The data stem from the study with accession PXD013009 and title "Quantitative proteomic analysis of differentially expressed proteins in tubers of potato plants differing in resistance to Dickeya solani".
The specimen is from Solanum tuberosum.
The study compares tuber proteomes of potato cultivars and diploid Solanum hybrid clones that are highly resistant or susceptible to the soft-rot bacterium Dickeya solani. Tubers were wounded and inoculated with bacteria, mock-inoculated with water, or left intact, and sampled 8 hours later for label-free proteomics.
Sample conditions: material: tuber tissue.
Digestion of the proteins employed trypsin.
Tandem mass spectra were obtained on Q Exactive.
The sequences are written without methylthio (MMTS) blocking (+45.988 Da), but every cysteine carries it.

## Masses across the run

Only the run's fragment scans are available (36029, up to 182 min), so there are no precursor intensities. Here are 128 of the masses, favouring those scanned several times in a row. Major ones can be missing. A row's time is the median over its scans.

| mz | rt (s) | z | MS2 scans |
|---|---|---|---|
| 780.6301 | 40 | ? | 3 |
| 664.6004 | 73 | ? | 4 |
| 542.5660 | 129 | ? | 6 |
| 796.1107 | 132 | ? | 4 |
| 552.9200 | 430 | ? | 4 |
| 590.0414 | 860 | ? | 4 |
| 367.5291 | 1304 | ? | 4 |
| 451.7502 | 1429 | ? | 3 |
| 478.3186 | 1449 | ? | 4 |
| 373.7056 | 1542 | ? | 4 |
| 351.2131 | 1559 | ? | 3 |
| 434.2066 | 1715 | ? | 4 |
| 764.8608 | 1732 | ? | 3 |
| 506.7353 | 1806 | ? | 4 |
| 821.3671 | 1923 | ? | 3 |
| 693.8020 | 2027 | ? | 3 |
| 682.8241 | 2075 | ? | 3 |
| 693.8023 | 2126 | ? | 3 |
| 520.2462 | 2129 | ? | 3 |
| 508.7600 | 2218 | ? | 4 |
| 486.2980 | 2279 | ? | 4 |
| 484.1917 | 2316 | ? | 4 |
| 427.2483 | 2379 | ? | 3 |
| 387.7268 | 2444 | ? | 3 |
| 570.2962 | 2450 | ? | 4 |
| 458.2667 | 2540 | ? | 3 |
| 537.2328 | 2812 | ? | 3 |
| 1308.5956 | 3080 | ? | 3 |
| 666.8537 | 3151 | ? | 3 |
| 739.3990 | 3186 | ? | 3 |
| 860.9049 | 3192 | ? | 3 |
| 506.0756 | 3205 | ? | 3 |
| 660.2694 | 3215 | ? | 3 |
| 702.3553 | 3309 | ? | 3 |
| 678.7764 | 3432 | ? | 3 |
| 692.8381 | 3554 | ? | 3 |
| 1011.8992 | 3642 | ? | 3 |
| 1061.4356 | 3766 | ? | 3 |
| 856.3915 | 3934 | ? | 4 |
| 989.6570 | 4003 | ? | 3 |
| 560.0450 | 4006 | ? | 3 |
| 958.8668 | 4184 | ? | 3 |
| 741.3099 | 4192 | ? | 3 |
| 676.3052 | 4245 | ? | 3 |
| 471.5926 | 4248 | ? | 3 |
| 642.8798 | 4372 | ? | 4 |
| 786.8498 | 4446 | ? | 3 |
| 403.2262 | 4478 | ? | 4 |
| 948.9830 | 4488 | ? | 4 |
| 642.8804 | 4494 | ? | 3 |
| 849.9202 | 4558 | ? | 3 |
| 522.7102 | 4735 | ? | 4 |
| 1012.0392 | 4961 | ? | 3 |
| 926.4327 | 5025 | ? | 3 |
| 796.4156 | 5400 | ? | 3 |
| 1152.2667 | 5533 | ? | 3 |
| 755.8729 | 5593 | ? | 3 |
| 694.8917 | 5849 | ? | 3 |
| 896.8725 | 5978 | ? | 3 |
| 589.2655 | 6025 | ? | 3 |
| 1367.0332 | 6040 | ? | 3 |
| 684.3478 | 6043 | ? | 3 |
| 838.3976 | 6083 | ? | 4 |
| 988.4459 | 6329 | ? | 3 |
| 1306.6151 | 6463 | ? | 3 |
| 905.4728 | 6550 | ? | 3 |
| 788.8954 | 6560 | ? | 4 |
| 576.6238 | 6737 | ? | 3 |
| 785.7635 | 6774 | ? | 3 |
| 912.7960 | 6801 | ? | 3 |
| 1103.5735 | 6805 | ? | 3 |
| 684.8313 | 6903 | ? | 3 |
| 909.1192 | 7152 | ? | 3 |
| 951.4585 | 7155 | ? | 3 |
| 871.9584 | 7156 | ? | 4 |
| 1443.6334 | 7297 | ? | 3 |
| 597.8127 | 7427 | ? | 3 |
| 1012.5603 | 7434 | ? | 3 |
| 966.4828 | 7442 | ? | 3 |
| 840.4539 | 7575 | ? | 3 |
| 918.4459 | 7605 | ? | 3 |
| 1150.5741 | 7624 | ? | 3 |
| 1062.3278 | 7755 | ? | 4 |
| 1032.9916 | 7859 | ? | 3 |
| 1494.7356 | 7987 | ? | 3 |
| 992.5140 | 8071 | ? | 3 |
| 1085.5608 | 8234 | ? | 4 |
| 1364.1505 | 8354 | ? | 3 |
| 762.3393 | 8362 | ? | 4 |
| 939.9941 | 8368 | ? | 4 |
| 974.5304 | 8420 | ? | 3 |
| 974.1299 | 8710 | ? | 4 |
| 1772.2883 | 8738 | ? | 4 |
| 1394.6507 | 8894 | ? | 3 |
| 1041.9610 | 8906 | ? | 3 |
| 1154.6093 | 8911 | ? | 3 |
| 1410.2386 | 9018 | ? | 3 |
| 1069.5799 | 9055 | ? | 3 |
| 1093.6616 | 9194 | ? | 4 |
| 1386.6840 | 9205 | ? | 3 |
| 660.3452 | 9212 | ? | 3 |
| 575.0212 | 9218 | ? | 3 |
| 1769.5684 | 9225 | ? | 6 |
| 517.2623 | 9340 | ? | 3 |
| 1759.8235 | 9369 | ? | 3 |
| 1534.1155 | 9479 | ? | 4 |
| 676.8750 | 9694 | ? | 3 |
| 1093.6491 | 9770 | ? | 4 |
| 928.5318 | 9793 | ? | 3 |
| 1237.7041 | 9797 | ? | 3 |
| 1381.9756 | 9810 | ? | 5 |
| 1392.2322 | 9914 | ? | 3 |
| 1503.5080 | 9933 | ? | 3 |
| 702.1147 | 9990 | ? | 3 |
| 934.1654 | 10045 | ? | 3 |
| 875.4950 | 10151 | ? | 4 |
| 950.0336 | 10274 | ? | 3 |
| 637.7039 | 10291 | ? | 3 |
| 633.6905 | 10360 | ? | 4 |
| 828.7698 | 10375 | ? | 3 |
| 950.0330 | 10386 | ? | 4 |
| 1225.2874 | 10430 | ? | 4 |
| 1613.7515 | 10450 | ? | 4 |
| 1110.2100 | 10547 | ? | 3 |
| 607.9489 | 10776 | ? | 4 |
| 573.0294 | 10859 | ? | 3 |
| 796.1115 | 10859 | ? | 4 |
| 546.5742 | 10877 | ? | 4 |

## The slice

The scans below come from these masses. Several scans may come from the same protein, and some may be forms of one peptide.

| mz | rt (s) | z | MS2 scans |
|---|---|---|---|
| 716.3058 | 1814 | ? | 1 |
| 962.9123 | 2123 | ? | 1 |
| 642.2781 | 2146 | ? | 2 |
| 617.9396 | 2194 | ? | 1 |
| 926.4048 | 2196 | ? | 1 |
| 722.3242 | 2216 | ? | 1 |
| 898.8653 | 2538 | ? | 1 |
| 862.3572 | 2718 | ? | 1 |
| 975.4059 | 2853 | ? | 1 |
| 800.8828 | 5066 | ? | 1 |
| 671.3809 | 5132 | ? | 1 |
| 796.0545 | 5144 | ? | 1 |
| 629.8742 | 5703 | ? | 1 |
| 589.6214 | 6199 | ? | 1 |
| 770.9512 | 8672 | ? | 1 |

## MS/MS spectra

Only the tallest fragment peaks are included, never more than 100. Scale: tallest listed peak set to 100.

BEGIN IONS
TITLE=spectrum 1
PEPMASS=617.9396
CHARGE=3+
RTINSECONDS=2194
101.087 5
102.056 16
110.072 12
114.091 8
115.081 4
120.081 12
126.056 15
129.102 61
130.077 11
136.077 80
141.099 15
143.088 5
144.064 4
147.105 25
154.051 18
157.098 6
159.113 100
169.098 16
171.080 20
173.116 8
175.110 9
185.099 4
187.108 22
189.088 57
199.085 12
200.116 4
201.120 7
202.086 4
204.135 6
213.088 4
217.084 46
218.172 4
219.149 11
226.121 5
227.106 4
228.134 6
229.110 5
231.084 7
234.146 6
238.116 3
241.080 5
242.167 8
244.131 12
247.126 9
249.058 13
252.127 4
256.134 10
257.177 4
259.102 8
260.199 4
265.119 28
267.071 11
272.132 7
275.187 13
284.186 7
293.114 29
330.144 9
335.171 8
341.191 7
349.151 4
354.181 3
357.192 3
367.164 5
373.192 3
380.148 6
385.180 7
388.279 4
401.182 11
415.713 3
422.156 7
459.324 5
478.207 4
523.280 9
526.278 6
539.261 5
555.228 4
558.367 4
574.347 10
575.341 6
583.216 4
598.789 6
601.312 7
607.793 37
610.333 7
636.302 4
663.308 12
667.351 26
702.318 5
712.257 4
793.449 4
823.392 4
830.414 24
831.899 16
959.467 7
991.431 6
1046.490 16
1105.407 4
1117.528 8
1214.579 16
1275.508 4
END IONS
Marked peaks: y5 (610.333) | y6 +G (667.351) | y7 +Y (830.414) | y7^2 (415.713) | y8 +E (959.467) | y9 +S (1046.490) | y10 +A (1117.528) | y11 +P (1214.579) | y11^2 (607.793) | b2 +SE (217.084) | b3 +Y (380.148) | y1-18 (129.102) | y11-18^2 (598.789) | y12-18^2 (663.308) | a2 (189.088) | int. EYE (422.156) | imm(E) (102.056) | imm(Y) (136.077)
Potential peptides:
* SEYEEPASEYGSGYRK (prob. 99%)
From: Pro-resilin (KY290_008939, A0ABQ7WA10)

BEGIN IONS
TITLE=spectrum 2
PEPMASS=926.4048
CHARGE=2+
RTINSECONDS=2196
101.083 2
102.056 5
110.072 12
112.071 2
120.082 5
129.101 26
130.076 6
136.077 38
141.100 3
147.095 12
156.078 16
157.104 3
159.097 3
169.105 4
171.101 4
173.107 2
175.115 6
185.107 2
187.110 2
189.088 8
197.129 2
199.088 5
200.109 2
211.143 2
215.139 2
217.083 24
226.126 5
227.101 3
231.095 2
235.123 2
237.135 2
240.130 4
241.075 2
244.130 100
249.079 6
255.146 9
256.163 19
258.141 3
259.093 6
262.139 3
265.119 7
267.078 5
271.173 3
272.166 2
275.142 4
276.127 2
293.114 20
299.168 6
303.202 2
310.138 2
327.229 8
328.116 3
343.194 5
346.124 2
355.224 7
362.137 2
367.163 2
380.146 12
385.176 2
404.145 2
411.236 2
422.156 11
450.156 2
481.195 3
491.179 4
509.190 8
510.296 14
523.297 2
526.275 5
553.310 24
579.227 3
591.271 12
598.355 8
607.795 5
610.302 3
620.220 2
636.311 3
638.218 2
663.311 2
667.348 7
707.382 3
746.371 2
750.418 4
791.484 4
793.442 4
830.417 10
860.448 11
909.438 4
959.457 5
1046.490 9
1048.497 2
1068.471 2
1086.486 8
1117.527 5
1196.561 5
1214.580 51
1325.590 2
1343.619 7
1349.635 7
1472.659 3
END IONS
The same neutral mass as scan 1, at another charge and at about the same time. The peaks in common include scan 1's b3, y6, y7, y8, y9, y10, y11 and y11^2.
Marked peaks: y4 (523.297) | y6 +GS (667.348) | y7 +Y (830.417) | y8 +E (959.457) | y9 +S (1046.490) | y10 +A (1117.527) | y11 +P (1214.580) | y11^2 (607.795) | y12 +E (1343.619) | y13 +E (1472.659) | b2 +SE (217.083) | b3 +Y (380.146) | b4 +E (509.190) | y1-18 (129.101) | y11-18 (1196.561) | y12-18^2 (663.311) | b3-18 (362.137) | b4-18 (491.179) | b5-18 (620.220) | a2 (189.088) | a4 (481.195) | int. EYE-18 (404.145) | int. EYE (422.156) | imm(E) (102.056) | imm(Y) (136.077)
Potential peptides:
* SEYEEPASEYGSGYRK (prob. 99%)
From: Pro-resilin (KY290_008939, A0ABQ7WA10)

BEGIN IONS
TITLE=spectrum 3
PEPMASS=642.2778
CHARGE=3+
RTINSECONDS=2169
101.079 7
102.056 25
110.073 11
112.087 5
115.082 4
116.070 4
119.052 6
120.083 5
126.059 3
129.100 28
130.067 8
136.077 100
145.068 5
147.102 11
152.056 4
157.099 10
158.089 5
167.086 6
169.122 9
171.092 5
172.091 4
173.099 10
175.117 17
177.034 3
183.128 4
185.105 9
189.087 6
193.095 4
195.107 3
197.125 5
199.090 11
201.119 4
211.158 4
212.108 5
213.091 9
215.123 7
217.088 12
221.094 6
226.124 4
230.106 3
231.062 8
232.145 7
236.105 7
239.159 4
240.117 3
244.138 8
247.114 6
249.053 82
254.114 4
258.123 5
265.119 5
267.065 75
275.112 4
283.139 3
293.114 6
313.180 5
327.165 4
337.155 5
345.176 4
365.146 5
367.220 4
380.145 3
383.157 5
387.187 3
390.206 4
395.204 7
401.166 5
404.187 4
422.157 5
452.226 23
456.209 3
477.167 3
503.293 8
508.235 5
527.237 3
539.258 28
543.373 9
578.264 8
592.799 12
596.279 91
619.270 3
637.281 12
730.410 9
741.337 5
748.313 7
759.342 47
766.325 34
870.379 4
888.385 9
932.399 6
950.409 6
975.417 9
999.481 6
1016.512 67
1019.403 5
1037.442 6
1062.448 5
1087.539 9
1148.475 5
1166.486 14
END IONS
Marked peaks: y1 +R (175.117) | y3 +YG (395.204) | y4 +G (452.226) | y5 +S (539.258) | y6 +G (596.279) | y7 +Y (759.342) | y8 +E (888.385) | y9 +S (975.417) | y10 +S (1062.448) | b3 +KSE (345.176) | b4 +Y (508.235) | b5 +E (637.281) | b6 +E (766.325) | b8 +PS (950.409) | b9 +S (1037.442) | b10 +E (1166.486) | y6-18 (578.264) | y7-18 (741.337) | y8-18 (870.379) | b3-18 (327.165) | b5-18 (619.270) | b6-18 (748.313) | b8-18 (932.399) | b10-18 (1148.475) | int. YG-28 (193.095) | int. YG (221.094) | int. EY-28 (265.119) | int. EY (293.114) | int. YGSG (365.146) | int. SEY (380.145) | int. EPSS (401.166) | int. EYE (422.157) | imm(E) (102.056) | imm(R-17) (112.087) | imm(Y) (136.077)
Potential peptides:
* KSEYEEPSSEYGSGYGR (prob. 99%)
From: Pro-resilin (KY290_008939, A0ABQ7WA10)

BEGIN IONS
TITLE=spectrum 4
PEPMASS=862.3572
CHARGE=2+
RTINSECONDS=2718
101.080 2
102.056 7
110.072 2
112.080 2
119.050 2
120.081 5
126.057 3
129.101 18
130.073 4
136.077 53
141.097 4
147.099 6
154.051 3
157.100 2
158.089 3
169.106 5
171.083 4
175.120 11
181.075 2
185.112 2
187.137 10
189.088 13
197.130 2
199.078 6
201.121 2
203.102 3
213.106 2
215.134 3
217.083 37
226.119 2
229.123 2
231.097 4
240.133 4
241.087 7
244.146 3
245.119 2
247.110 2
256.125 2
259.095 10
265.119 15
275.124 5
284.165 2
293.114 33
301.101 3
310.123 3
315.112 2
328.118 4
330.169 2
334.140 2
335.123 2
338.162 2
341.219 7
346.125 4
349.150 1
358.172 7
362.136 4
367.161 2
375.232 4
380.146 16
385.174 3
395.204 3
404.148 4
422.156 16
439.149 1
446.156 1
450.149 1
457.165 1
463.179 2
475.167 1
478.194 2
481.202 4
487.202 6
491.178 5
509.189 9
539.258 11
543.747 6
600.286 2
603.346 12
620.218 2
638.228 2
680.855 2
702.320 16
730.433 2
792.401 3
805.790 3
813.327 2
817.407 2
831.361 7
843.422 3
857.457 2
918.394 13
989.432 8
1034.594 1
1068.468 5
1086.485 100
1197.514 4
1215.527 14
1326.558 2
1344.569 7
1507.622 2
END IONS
Compared with scan 2, this peptide measures about 128.10 Da lighter. The peaks in common include scan 2's b2, b3 and b4. Shifted by that mass: scan 2's y4 to 395.204 (y3 here), y6 to 539.258 (y5 here), y7 to 702.320 (y6 here), y8 to 831.361 (y7 here), y9 to 918.394 (y8 here).
Marked peaks: y1 +R (175.120) | y3 +GY (395.204) | y5 +GS (539.258) | y6 +Y (702.320) | y7 +E (831.361) | y8 +S (918.394) | y9 +A (989.432) | y10 +P (1086.485) | y10^2 (543.747) | y11 +E (1215.527) | y12 +E (1344.569) | y13 +Y (1507.622) | b2 +SE (217.083) | b3 +Y (380.146) | b4 +E (509.189) | b5 +E (638.228) | y10-18 (1068.468) | y11-18 (1197.514) | y12-18 (1326.558) | b3-18 (362.136) | b4-18 (491.178) | b5-18 (620.218) | a2 (189.088) | int. EY-28 (265.119) | int. EY (293.114) | int. EPAS (385.174) | int. EYE-18 (404.148) | int. EYE (422.156) | imm(E) (102.056) | imm(Y) (136.077)
Potential peptides:
* SEYEEPASEYGSGYR (prob. 99%)
From: Pro-resilin (KY290_008939, A0ABQ7WA10)

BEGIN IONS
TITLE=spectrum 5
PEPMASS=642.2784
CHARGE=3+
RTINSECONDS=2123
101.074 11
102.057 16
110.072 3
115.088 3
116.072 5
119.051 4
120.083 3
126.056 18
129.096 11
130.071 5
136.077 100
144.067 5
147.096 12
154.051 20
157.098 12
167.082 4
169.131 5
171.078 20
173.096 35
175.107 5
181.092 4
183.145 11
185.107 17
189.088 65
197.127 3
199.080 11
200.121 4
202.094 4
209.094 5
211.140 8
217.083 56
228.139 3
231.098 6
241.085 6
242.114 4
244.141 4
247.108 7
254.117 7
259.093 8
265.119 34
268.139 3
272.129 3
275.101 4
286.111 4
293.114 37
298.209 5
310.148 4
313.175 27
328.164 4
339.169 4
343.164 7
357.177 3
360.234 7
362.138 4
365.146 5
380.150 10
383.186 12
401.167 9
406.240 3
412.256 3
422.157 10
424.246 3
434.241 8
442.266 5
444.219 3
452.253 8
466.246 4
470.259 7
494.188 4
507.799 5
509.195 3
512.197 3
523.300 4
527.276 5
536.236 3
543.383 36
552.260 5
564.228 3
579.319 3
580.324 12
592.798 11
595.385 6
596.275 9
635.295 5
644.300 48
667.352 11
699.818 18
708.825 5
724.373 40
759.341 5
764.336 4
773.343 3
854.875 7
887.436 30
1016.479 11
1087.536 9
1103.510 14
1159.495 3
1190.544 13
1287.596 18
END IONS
Marked peaks: y3 +GRK (360.234) | y4 +Y (523.300) | y5 +G (580.324) | y6 +S (667.352) | y7 +G (724.373) | y8 +Y (887.436) | y8^2 (444.219) | y9 +E (1016.479) | y10 +S (1103.510) | y10^2 (552.260) | y11 +S (1190.544) | y12 +P (1287.596) | y12^2 (644.300) | y13^2 +E (708.825) | y14^2 +E (773.343) | y15^2 +Y (854.875) | b2 +SE (217.083) | y12-18^2 (635.295) | y13-18^2 (699.818) | y14-18^2 (764.336) | b3-18 (362.138) | a2 (189.088) | int. EE-28 (231.098) | int. EE (259.093) | int. EY-28 (265.119) | int. EY-18 (275.101) | int. EY (293.114) | int. YGSG (365.146) | int. EPSS (401.167) | int. EYE (422.157) | int. PSSEY (564.228) | imm(E) (102.057) | imm(Y) (136.077)
Potential peptides:
* SEYEEPSSEYGSGYGRK (prob. 99%)
From: Pro-resilin (KY290_008939, A0ABQ7WA10)

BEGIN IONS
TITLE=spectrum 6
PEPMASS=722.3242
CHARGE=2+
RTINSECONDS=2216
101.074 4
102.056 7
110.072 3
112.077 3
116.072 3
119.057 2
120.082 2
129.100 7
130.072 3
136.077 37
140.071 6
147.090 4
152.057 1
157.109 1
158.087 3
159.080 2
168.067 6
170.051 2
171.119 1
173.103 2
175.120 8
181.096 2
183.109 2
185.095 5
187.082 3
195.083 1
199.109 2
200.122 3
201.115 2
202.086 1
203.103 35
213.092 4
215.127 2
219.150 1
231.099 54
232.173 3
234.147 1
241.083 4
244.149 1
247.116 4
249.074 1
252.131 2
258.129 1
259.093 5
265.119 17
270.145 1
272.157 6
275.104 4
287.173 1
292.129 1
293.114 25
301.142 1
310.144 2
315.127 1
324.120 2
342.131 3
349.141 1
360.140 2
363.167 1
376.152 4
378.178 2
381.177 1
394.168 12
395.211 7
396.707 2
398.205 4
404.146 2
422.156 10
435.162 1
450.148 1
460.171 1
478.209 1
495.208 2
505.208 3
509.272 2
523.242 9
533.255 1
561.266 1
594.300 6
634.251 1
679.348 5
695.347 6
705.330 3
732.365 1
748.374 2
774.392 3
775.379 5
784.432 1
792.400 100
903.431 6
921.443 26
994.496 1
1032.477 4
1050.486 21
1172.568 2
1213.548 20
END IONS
Marked peaks: y1 +R (175.120) | y5 (594.300) | y6 +T (695.347) | y7 +P (792.400) | y7^2 (396.707) | y8 +E (921.443) | y9 +E (1050.486) | y10 +Y (1213.548) | b2 +TE (231.099) | y1-18 (157.109) | y3-17 (378.178) | y7-18 (774.392) | y7-17 (775.379) | y8-18 (903.431) | y9-18 (1032.477) | b3-18 (376.152) | a2 (203.103) | int. PT-18 (181.096) | int. PT (199.109) | int. EE-18 (241.083) | int. EE (259.093) | int. EY-28 (265.119) | int. PTA (270.145) | int. EY-18 (275.104) | int. QY (292.129) | int. EY (293.114) | int. AQY (363.167) | int. PTAQ (398.205) | int. EYE-18 (404.146) | int. EYE (422.156) | int. PTAQY (561.266) | imm(E) (102.056) | imm(Y) (136.077)
Potential peptides:
* TEYEEPTAQYGR (prob. 99%)
From: Pro-resilin (KY290_008939, A0ABQ7WA10)

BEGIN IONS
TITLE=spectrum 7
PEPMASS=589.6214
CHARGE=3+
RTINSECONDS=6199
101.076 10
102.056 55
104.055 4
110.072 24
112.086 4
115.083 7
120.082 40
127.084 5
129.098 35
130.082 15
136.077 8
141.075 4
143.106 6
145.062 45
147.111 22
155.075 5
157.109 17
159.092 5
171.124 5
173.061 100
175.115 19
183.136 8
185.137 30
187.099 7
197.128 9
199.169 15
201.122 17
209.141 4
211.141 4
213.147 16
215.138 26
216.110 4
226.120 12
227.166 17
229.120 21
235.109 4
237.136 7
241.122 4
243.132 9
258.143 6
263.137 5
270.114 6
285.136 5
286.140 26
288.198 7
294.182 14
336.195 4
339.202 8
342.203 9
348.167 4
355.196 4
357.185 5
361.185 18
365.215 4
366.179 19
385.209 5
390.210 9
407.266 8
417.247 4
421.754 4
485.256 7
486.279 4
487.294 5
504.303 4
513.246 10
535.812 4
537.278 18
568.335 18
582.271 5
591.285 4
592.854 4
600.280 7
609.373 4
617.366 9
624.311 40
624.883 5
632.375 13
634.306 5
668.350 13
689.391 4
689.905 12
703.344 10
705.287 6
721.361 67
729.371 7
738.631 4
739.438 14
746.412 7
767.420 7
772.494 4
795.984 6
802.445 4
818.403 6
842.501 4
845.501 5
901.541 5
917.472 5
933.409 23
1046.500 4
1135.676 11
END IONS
Marked peaks: y3 +SQR (390.210) | y4 +F (537.278) | y5 +S (624.311) | y6 +P (721.361) | y6^2 (361.185) | b2 +LD (229.120) | b3 +H (366.179) | b4 +F (513.246) | b5 +S (600.280) | b8 +FAD (933.409) | b9 +L (1046.500) | y1-18 (157.109) | y3-17^2 (187.099) | y6-18 (703.344) | b3-18 (348.167) | b5-18 (582.271) | a2 (201.122) | imm(H) (110.072) | imm(R-17) (112.086) | imm(F) (120.082)
Potential peptides:
* LDHFSFADLPSFSQR (prob. 99%)
From: Lysosomal pro-X carboxypeptidase (KY290_026397, A0ABQ7UYD1)

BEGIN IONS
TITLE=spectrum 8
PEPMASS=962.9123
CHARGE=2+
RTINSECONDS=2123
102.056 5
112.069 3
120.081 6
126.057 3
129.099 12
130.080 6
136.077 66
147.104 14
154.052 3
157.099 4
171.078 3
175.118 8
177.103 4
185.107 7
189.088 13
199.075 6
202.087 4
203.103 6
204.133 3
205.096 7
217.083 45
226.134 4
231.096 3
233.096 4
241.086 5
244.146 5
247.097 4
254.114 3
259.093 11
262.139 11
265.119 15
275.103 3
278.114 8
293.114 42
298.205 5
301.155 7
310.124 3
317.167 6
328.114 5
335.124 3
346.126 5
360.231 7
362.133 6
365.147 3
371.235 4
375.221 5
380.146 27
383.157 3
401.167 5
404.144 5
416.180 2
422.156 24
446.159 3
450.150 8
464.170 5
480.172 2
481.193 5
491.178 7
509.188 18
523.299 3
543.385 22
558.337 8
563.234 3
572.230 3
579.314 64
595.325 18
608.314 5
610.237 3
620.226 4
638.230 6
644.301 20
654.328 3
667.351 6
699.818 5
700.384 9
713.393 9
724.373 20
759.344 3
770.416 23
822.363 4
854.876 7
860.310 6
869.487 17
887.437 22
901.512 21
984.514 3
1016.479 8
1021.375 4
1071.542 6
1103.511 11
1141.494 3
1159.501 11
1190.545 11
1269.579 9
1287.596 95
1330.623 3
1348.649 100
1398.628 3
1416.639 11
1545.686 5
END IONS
Same neutral mass as scan 5, in a different charge state and at about the same time. Recurring here: scan 5's y7, y8, y9, y10, y11, y12, y12^2 and y15^2.
Marked peaks: y3 +GRK (360.231) | y4 +Y (523.299) | y6 +SG (667.351) | y7 +G (724.373) | y8 +Y (887.437) | y9 +E (1016.479) | y10 +S (1103.511) | y11 +S (1190.545) | y12 +P (1287.596) | y12^2 (644.301) | y13 +E (1416.639) | y14 +E (1545.686) | y15^2 +Y (854.876) | b2 +SE (217.083) | b3 +Y (380.146) | b4 +E (509.188) | b5 +E (638.230) | y12-18 (1269.579) | y13-18 (1398.628) | y13-18^2 (699.818) | b3-18 (362.133) | b4-18 (491.178) | b5-18 (620.226) | a2 (189.088) | a4 (481.193) | a5 (610.237) | int. GYG (278.114) | int. YGSG (365.147) | int. EPSS (401.167) | int. EYE-18 (404.144) | int. EYE (422.156) | imm(E) (102.056) | imm(Y) (136.077)
Potential peptides:
* SEYEEPSSEYGSGYGRK (prob. 99%)
From: Pro-resilin (KY290_008939, A0ABQ7WA10)

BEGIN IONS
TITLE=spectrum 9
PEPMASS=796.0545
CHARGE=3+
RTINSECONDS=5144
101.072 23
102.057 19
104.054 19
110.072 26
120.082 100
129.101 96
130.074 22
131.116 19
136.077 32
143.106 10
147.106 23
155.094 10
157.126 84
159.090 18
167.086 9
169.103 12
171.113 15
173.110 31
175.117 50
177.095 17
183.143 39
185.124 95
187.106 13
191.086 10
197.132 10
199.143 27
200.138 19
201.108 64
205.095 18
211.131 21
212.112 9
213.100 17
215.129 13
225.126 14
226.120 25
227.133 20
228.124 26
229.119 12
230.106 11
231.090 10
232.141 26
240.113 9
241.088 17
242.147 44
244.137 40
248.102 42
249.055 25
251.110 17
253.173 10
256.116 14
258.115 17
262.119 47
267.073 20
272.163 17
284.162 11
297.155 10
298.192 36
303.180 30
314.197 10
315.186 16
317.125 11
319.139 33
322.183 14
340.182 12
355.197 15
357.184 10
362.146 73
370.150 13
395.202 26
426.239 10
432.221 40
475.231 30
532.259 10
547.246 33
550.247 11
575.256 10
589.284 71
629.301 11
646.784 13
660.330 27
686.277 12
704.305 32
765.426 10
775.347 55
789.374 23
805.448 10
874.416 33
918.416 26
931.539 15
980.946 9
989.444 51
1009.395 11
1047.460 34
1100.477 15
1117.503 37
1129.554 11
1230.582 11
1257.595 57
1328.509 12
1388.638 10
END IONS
Marked peaks: y1 +R (175.117) | y2 +Q (303.180) | y3 +E (432.221) | y4 +D (547.246) | y5 +I (660.330) | y6 +E (789.374) | y7 +E (918.416) | y8 +E (1047.460) | y10 +PI (1257.595) | y10^2 (629.301) | y11 +M (1388.638) | y16^2 (980.946) | b10 (1129.554) | imm(Q) (101.072) | imm(M) (104.054)
Potential peptides:
* ALLQEEADKMPIEEEIDEQR (prob. 99%)
From: Zinc finger protein (LOC102578769, M1CP73)

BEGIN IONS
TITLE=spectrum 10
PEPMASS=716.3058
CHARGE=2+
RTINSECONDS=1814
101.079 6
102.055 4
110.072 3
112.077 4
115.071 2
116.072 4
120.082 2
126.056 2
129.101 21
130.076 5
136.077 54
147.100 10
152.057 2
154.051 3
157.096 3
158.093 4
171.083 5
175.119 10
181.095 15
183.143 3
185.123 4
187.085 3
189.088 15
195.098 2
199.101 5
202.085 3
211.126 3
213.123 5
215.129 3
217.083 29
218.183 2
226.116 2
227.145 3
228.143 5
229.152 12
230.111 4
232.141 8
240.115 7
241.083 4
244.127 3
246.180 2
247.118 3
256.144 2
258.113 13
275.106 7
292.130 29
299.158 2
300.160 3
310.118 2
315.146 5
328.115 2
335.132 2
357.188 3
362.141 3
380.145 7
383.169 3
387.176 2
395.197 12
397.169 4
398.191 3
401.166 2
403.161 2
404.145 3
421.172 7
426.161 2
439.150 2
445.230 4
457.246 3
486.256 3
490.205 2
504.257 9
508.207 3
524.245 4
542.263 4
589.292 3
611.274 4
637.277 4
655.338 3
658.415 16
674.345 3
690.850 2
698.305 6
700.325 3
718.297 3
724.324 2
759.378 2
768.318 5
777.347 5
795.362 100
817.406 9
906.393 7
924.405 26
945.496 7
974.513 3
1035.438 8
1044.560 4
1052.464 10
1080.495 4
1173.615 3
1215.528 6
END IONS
Marked peaks: y1 +R (175.119) | y2 +G (232.141) | y3 +Y (395.197) | y4 +E (524.245) | y5 +S (611.274) | y6 +S (698.305) | y7 +P (795.362) | y7^2 (398.191) | y8 +E (924.405) | y9 +Q (1052.464) | y10 +Y (1215.528) | b2 +SE (217.083) | b3 +Y (380.145) | b4 +Q (508.207) | y1-17 (158.093) | y7-18 (777.347) | y8-18 (906.393) | y9-17 (1035.438) | b3-18 (362.141) | a2 (189.088) | int. YQ (292.130) | int. EPSS (401.166) | int. EYQ-18 (403.161) | int. EYQ (421.172) | imm(E) (102.055) | imm(Y) (136.077)
Potential peptides:
* SEYQEPSSEYGR (prob. 99%)
From: Pro-resilin (KY290_008939, A0ABQ7WA10)

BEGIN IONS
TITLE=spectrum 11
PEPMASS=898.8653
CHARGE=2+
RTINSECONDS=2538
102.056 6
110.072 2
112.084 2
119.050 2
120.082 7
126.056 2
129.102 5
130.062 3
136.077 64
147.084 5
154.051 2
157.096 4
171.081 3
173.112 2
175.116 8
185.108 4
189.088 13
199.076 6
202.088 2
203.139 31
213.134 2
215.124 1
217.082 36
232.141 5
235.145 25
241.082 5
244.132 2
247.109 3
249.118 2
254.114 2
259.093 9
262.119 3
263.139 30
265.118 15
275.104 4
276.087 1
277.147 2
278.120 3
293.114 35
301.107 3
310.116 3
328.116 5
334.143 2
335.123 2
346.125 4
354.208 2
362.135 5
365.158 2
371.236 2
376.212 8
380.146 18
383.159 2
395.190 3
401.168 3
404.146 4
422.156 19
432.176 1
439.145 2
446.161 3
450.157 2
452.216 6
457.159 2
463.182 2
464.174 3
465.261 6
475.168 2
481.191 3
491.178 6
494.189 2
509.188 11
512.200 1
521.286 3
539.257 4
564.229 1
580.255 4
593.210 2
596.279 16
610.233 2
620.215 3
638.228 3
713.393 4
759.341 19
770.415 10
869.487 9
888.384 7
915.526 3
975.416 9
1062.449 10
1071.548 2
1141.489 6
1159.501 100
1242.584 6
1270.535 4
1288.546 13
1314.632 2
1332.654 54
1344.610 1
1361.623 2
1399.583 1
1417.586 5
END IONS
Against scan 8, the neutral mass is about 128.09 Da lighter. Shared peaks include scan 8's b2, b3, b4 and b5. Shifted by that mass: that scan's y3 to 232.141 (y2 here), y6 to 539.257 (y5 here), y7 to 596.279 (y6 here), y8 to 759.341 (y7 here), y9 to 888.384 (y8 here).
Marked peaks: y1 +R (175.116) | y2 +G (232.141) | y5 +SGY (539.257) | y6 +G (596.279) | y7 +Y (759.341) | y8 +E (888.384) | y9 +S (975.416) | y10 +S (1062.449) | y11 +P (1159.501) | y11^2 (580.255) | y12 +E (1288.546) | y13 +E (1417.586) | b2 +SE (217.082) | b3 +Y (380.146) | b4 +E (509.188) | b5 +E (638.228) | y11-18 (1141.489) | y12-18 (1270.535) | y13-18 (1399.583) | b3-18 (362.135) | b4-18 (491.178) | b5-18 (620.215) | a2 (189.088) | a4 (481.191) | a5 (610.233) | int. EE-18 (241.082) | int. EE (259.093) | int. EY-28 (265.118) | int. EY-18 (275.104) | int. EY (293.114) | int. EPSS (401.168) | int. EYE-18 (404.146) | int. EYE (422.156) | int. PSSEY (564.229) | imm(E) (102.056) | imm(Y) (136.077)
Potential peptides:
* SEYEEPSSEYGSGYGR (prob. 99%)
From: Pro-resilin (KY290_008939, A0ABQ7WA10)

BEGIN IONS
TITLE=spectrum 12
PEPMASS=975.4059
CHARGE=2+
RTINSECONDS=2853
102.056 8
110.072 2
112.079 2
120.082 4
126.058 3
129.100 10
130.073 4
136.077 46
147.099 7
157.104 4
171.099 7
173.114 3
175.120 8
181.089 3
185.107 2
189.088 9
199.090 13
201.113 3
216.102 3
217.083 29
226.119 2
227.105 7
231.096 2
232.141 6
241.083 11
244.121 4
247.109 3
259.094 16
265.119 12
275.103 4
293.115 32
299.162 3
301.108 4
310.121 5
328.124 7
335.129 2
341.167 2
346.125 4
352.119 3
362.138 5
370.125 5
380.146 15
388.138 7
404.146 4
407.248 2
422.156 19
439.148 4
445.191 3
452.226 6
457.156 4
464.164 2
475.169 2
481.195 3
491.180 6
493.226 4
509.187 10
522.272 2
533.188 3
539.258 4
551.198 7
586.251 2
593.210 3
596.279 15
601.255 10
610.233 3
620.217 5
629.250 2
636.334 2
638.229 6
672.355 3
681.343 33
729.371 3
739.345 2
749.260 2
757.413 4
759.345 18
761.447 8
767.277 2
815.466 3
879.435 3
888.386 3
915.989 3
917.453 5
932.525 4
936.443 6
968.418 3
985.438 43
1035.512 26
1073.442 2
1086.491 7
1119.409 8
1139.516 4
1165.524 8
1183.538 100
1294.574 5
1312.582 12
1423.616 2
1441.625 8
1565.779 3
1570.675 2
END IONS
Marked peaks: y1 +R (175.120) | y2 +G (232.141) | y4 +GY (452.226) | y5 +S (539.258) | y6 +G (596.279) | y7 +Y (759.345) | y8 +E (888.386) | y9 +P (985.438) | y9^2 (493.226) | y10 +T (1086.491) | y11 +P (1183.538) | y12 +E (1312.582) | y13 +E (1441.625) | y14 +E (1570.675) | b2 +SE (217.083) | b3 +Y (380.146) | b4 +E (509.187) | b5 +E (638.229) | b6 +E (767.277) | y9-17 (968.418) | y11-18 (1165.524) | y12-18 (1294.574) | y13-18 (1423.616) | b3-18 (362.138) | b4-18 (491.180) | b5-18 (620.217) | b6-18 (749.260) | a2 (189.088) | a4 (481.195) | a5 (610.233) | int. EP (227.105) | int. EE-28 (231.096) | int. EE-18 (241.083) | int. EE (259.094) | int. EY-28 (265.119) | int. EY-18 (275.103) | int. EY (293.115) | int. EEE-18 (370.125) | int. EEE (388.138) | int. EYE-18 (404.146) | int. EYE (422.156) | int. EYEE (551.198) | imm(E) (102.056) | imm(Y) (136.077)
Potential peptides:
* SEYEEEPTPEYGSGYGR (prob. 99%)
From: Pro-resilin (KY290_008939, A0ABQ7WA10)

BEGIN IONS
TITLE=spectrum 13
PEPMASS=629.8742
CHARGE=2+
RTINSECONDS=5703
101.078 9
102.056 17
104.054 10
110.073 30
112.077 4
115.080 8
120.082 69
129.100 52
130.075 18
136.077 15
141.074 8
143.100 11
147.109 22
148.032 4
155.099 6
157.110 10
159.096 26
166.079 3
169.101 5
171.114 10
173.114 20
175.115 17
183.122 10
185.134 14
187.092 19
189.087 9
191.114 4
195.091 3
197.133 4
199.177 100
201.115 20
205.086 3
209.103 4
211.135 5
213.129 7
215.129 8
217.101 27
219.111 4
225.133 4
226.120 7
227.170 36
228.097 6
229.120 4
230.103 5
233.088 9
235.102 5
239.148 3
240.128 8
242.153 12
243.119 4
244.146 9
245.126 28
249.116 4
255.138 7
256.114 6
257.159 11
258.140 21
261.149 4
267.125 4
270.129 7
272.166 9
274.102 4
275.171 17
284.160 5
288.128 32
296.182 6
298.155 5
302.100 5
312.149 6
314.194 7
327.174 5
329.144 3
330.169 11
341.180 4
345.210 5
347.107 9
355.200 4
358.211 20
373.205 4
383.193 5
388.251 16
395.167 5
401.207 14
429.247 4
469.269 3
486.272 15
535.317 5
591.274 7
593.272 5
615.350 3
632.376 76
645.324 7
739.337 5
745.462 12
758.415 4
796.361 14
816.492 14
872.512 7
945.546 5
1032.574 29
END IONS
Marked peaks: y2 +QK (275.171) | y3 +I (388.251) | y4 +F (535.317) | y5 +P (632.376) | y6 +L (745.462) | y7 +A (816.492) | y8 +E (945.546) | y9 +S (1032.574) | y2-18 (257.159) | y2-17 (258.140) | y5-17 (615.350) | a2 (199.177) | int. LPF (358.211) | int. ALPF (429.247) | int. PFIQ (486.272) | imm(E) (102.056) | imm(F) (120.082)
Potential peptides:
* ILSEALPFIQK (prob. 99%)
From: Aspartate/glutamate/uridylate kinase domain-containing protein (KY290_009474, A0ABQ7WDA5)

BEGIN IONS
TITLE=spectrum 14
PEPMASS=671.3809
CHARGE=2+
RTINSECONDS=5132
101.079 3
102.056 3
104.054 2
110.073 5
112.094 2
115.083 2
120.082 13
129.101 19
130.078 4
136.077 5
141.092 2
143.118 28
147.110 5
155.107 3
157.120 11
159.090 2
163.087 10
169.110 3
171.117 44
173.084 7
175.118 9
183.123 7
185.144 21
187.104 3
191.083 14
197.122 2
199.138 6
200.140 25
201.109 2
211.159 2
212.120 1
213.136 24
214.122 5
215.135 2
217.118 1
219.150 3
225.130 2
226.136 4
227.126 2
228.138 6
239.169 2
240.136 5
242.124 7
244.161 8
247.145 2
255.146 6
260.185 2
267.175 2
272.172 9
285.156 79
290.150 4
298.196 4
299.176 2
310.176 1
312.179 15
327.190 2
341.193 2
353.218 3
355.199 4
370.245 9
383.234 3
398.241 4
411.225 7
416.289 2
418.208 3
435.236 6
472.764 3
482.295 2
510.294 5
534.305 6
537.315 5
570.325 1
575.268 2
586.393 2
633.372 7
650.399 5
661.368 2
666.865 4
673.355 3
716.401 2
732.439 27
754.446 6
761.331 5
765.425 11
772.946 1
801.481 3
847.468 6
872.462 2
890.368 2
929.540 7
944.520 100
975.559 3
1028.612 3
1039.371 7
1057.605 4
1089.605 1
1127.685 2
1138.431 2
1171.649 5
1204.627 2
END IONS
Marked peaks: y1 +R (175.118) | y2 +P (272.172) | y3 +Y (435.236) | y4 +V (534.305) | y5 +V (633.372) | y6 +V (732.439) | y7 +D (847.468) | y8 +P (944.520) | y8^2 (472.764) | y9 +I (1057.605) | y10 +N (1171.649) | b3 +AVN (285.156) | b4 +I (398.241) | y2-17 (255.146) | y3-17 (418.208) | a2 (143.118) | a4 (370.245) | int. PDVV (411.225) | int. PDVVV (510.294) | int. PDVVVY (673.355) | imm(Y) (136.077)
Potential peptides:
* AVNIPDVVVYPR (prob. 99%)
From: D-lactate dehydrogenase (cytochrome) (LOC102602008, M1AGJ5)

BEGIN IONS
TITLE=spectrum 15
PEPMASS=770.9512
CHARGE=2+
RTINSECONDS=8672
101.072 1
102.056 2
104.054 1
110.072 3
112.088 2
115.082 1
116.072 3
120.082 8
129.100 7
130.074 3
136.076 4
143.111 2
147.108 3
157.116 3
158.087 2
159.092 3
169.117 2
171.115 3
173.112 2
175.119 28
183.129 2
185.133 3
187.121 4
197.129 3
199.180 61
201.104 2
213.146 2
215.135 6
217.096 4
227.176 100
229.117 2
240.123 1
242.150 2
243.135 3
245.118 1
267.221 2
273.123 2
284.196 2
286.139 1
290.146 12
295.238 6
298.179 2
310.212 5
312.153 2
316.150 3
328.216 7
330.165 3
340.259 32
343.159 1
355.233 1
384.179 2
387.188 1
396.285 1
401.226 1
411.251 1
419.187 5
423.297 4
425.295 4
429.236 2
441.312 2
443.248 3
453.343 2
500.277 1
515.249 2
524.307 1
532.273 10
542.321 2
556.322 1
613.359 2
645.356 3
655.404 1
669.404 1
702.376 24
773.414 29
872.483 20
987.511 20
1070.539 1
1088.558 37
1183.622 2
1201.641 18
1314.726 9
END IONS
Marked peaks: y1 +R (175.119) | y2 +D (290.146) | y3 +E (419.187) | y4 +L (532.273) | y5 +I (645.356) | y6 +G (702.376) | y7 +A (773.414) | y8 +V (872.483) | y9 +D (987.511) | y10 +T (1088.558) | y11 +L (1201.641) | y12 +L (1314.726) | b2 +LL (227.176) | b3 +L (340.259) | b4 +L (453.343) | y4-17 (515.249) | y10-18 (1070.539) | y11-18 (1183.622) | a2 (199.180) | int. VA (171.115) | int. AGI (242.150) | int. LE (243.135) | int. GIL (284.196) | int. DVA (286.139) | int. LTD-18 (312.153) | int. TDV (316.150) | int. LTD (330.165) | int. DVAG (343.159) | int. AGIL (355.233) | int. TDVA (387.188) | int. LTDV (429.236) | int. LLTD (443.248) | imm(E) (102.056) | imm(R-17) (112.088)
Potential peptides:
* LLLLTDVAGILEDR (prob. 99%)
From: Aspartate/glutamate/uridylate kinase domain-containing protein (KY290_009474, A0ABQ7WDA5)

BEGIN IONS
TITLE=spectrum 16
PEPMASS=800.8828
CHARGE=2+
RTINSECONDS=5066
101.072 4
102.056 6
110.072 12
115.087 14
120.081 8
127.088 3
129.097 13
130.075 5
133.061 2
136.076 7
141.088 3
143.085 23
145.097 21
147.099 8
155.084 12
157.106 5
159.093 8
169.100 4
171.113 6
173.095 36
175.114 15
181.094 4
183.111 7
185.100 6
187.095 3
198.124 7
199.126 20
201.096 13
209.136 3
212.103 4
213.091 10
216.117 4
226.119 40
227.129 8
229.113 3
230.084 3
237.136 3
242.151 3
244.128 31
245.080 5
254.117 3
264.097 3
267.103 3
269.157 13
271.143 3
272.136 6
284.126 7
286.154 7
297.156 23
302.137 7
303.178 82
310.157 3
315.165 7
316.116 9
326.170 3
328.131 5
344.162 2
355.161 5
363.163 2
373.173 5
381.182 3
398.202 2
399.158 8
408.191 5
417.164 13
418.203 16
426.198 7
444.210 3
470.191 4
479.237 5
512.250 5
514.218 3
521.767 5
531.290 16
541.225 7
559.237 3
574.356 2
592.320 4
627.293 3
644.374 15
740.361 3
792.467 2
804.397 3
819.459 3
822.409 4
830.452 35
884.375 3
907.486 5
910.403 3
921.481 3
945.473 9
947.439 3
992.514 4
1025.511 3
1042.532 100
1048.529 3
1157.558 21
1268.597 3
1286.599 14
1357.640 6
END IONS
Marked peaks: y2 +QR (303.178) | y3 +D (418.203) | y4 +L (531.290) | y5 +L (644.374) | y6 +W (830.452) | y7 +D (945.473) | y8 +P (1042.532) | y8^2 (521.767) | y9 +D (1157.558) | y10 +E (1286.599) | y11 +A (1357.640) | b3 +AAT (244.128) | b4 +A (315.165) | b5 +E (444.210) | b6 +D (559.237) | y2-17 (286.154) | y8-17 (1025.511) | y10-18 (1268.597) | b3-18 (226.119) | b4-18 (297.156) | b5-18 (426.198) | b6-18 (541.225) | a2 (115.087) | int. TAE-18 (284.126) | int. TAE (302.137) | int. AED (316.116) | int. ATAE (373.173) | int. TAED (417.164) | int. PDWL (512.250) | int. PDWLLD (740.361) | imm(Q) (101.072) | imm(E) (102.056) | imm(W) (159.093)
Potential peptides:
* AATAEDPDWLLDQR (prob. 99%)
From: Lysosomal pro-X carboxypeptidase (KY290_026397, A0ABQ7UYD1)

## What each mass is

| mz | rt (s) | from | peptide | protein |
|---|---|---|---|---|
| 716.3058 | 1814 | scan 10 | SEYQEPSSEYGR | Pro-resilin (A0ABQ7WA10) |
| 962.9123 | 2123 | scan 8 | SEYEEPSSEYGSGYGRK | Pro-resilin (A0ABQ7WA10) |
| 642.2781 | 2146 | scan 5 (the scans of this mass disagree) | SEYEEPSSEYGSGYGRK | Pro-resilin (A0ABQ7WA10) |
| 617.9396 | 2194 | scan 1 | SEYEEPASEYGSGYRK | Pro-resilin (A0ABQ7WA10) |
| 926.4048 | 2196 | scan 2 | SEYEEPASEYGSGYRK | Pro-resilin (A0ABQ7WA10) |
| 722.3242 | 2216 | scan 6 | TEYEEPTAQYGR | Pro-resilin (A0ABQ7WA10) |
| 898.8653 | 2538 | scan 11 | SEYEEPSSEYGSGYGR | Pro-resilin (A0ABQ7WA10) |
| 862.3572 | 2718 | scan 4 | SEYEEPASEYGSGYR | Pro-resilin (A0ABQ7WA10) |
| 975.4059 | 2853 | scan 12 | SEYEEEPTPEYGSGYGR | Pro-resilin (A0ABQ7WA10) |
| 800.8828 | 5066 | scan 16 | AATAEDPDWLLDQR | Lysosomal pro-X carboxypeptidase (A0ABQ7UYD1) |
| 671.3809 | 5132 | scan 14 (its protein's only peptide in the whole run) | AVNIPDVVVYPR | D-lactate dehydrogenase (cytochrome) (M1AGJ5) (rests on one peptide) |
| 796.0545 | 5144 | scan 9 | ALLQEEADKMPIEEEIDEQR | Zinc finger protein (M1CP73) |
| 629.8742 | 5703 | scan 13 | ILSEALPFIQK | Aspartate/glutamate/uridylate kinase domain-containing protein (A0ABQ7WDA5) |
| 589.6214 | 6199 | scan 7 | LDHFSFADLPSFSQR | Lysosomal pro-X carboxypeptidase (A0ABQ7UYD1) |
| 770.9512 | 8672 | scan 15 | LLLLTDVAGILEDR | Aspartate/glutamate/uridylate kinase domain-containing protein (A0ABQ7WDA5) |

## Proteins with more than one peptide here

- Scans 1, 2, 3, 4, 5, 6, 8, 10, 11 and 12: 8 peptides of Pro-resilin (KY290_008939, A0ABQ7WA10). These scans cover residues 129-145, 163-180, 198-209, 211-222 and 224-239 of its 370 residues.
- Scans 7 and 16: 2 peptides of Lysosomal pro-X carboxypeptidase (KY290_026397, A0ABQ7UYD1). These scans cover residues 61-75 and 467-480 of its 505 residues.
- Scans 13 and 15: 2 peptides of Aspartate/glutamate/uridylate kinase domain-containing protein (KY290_009474, A0ABQ7WDA5). These scans cover residues 72-82 and 261-274 of its 347 residues.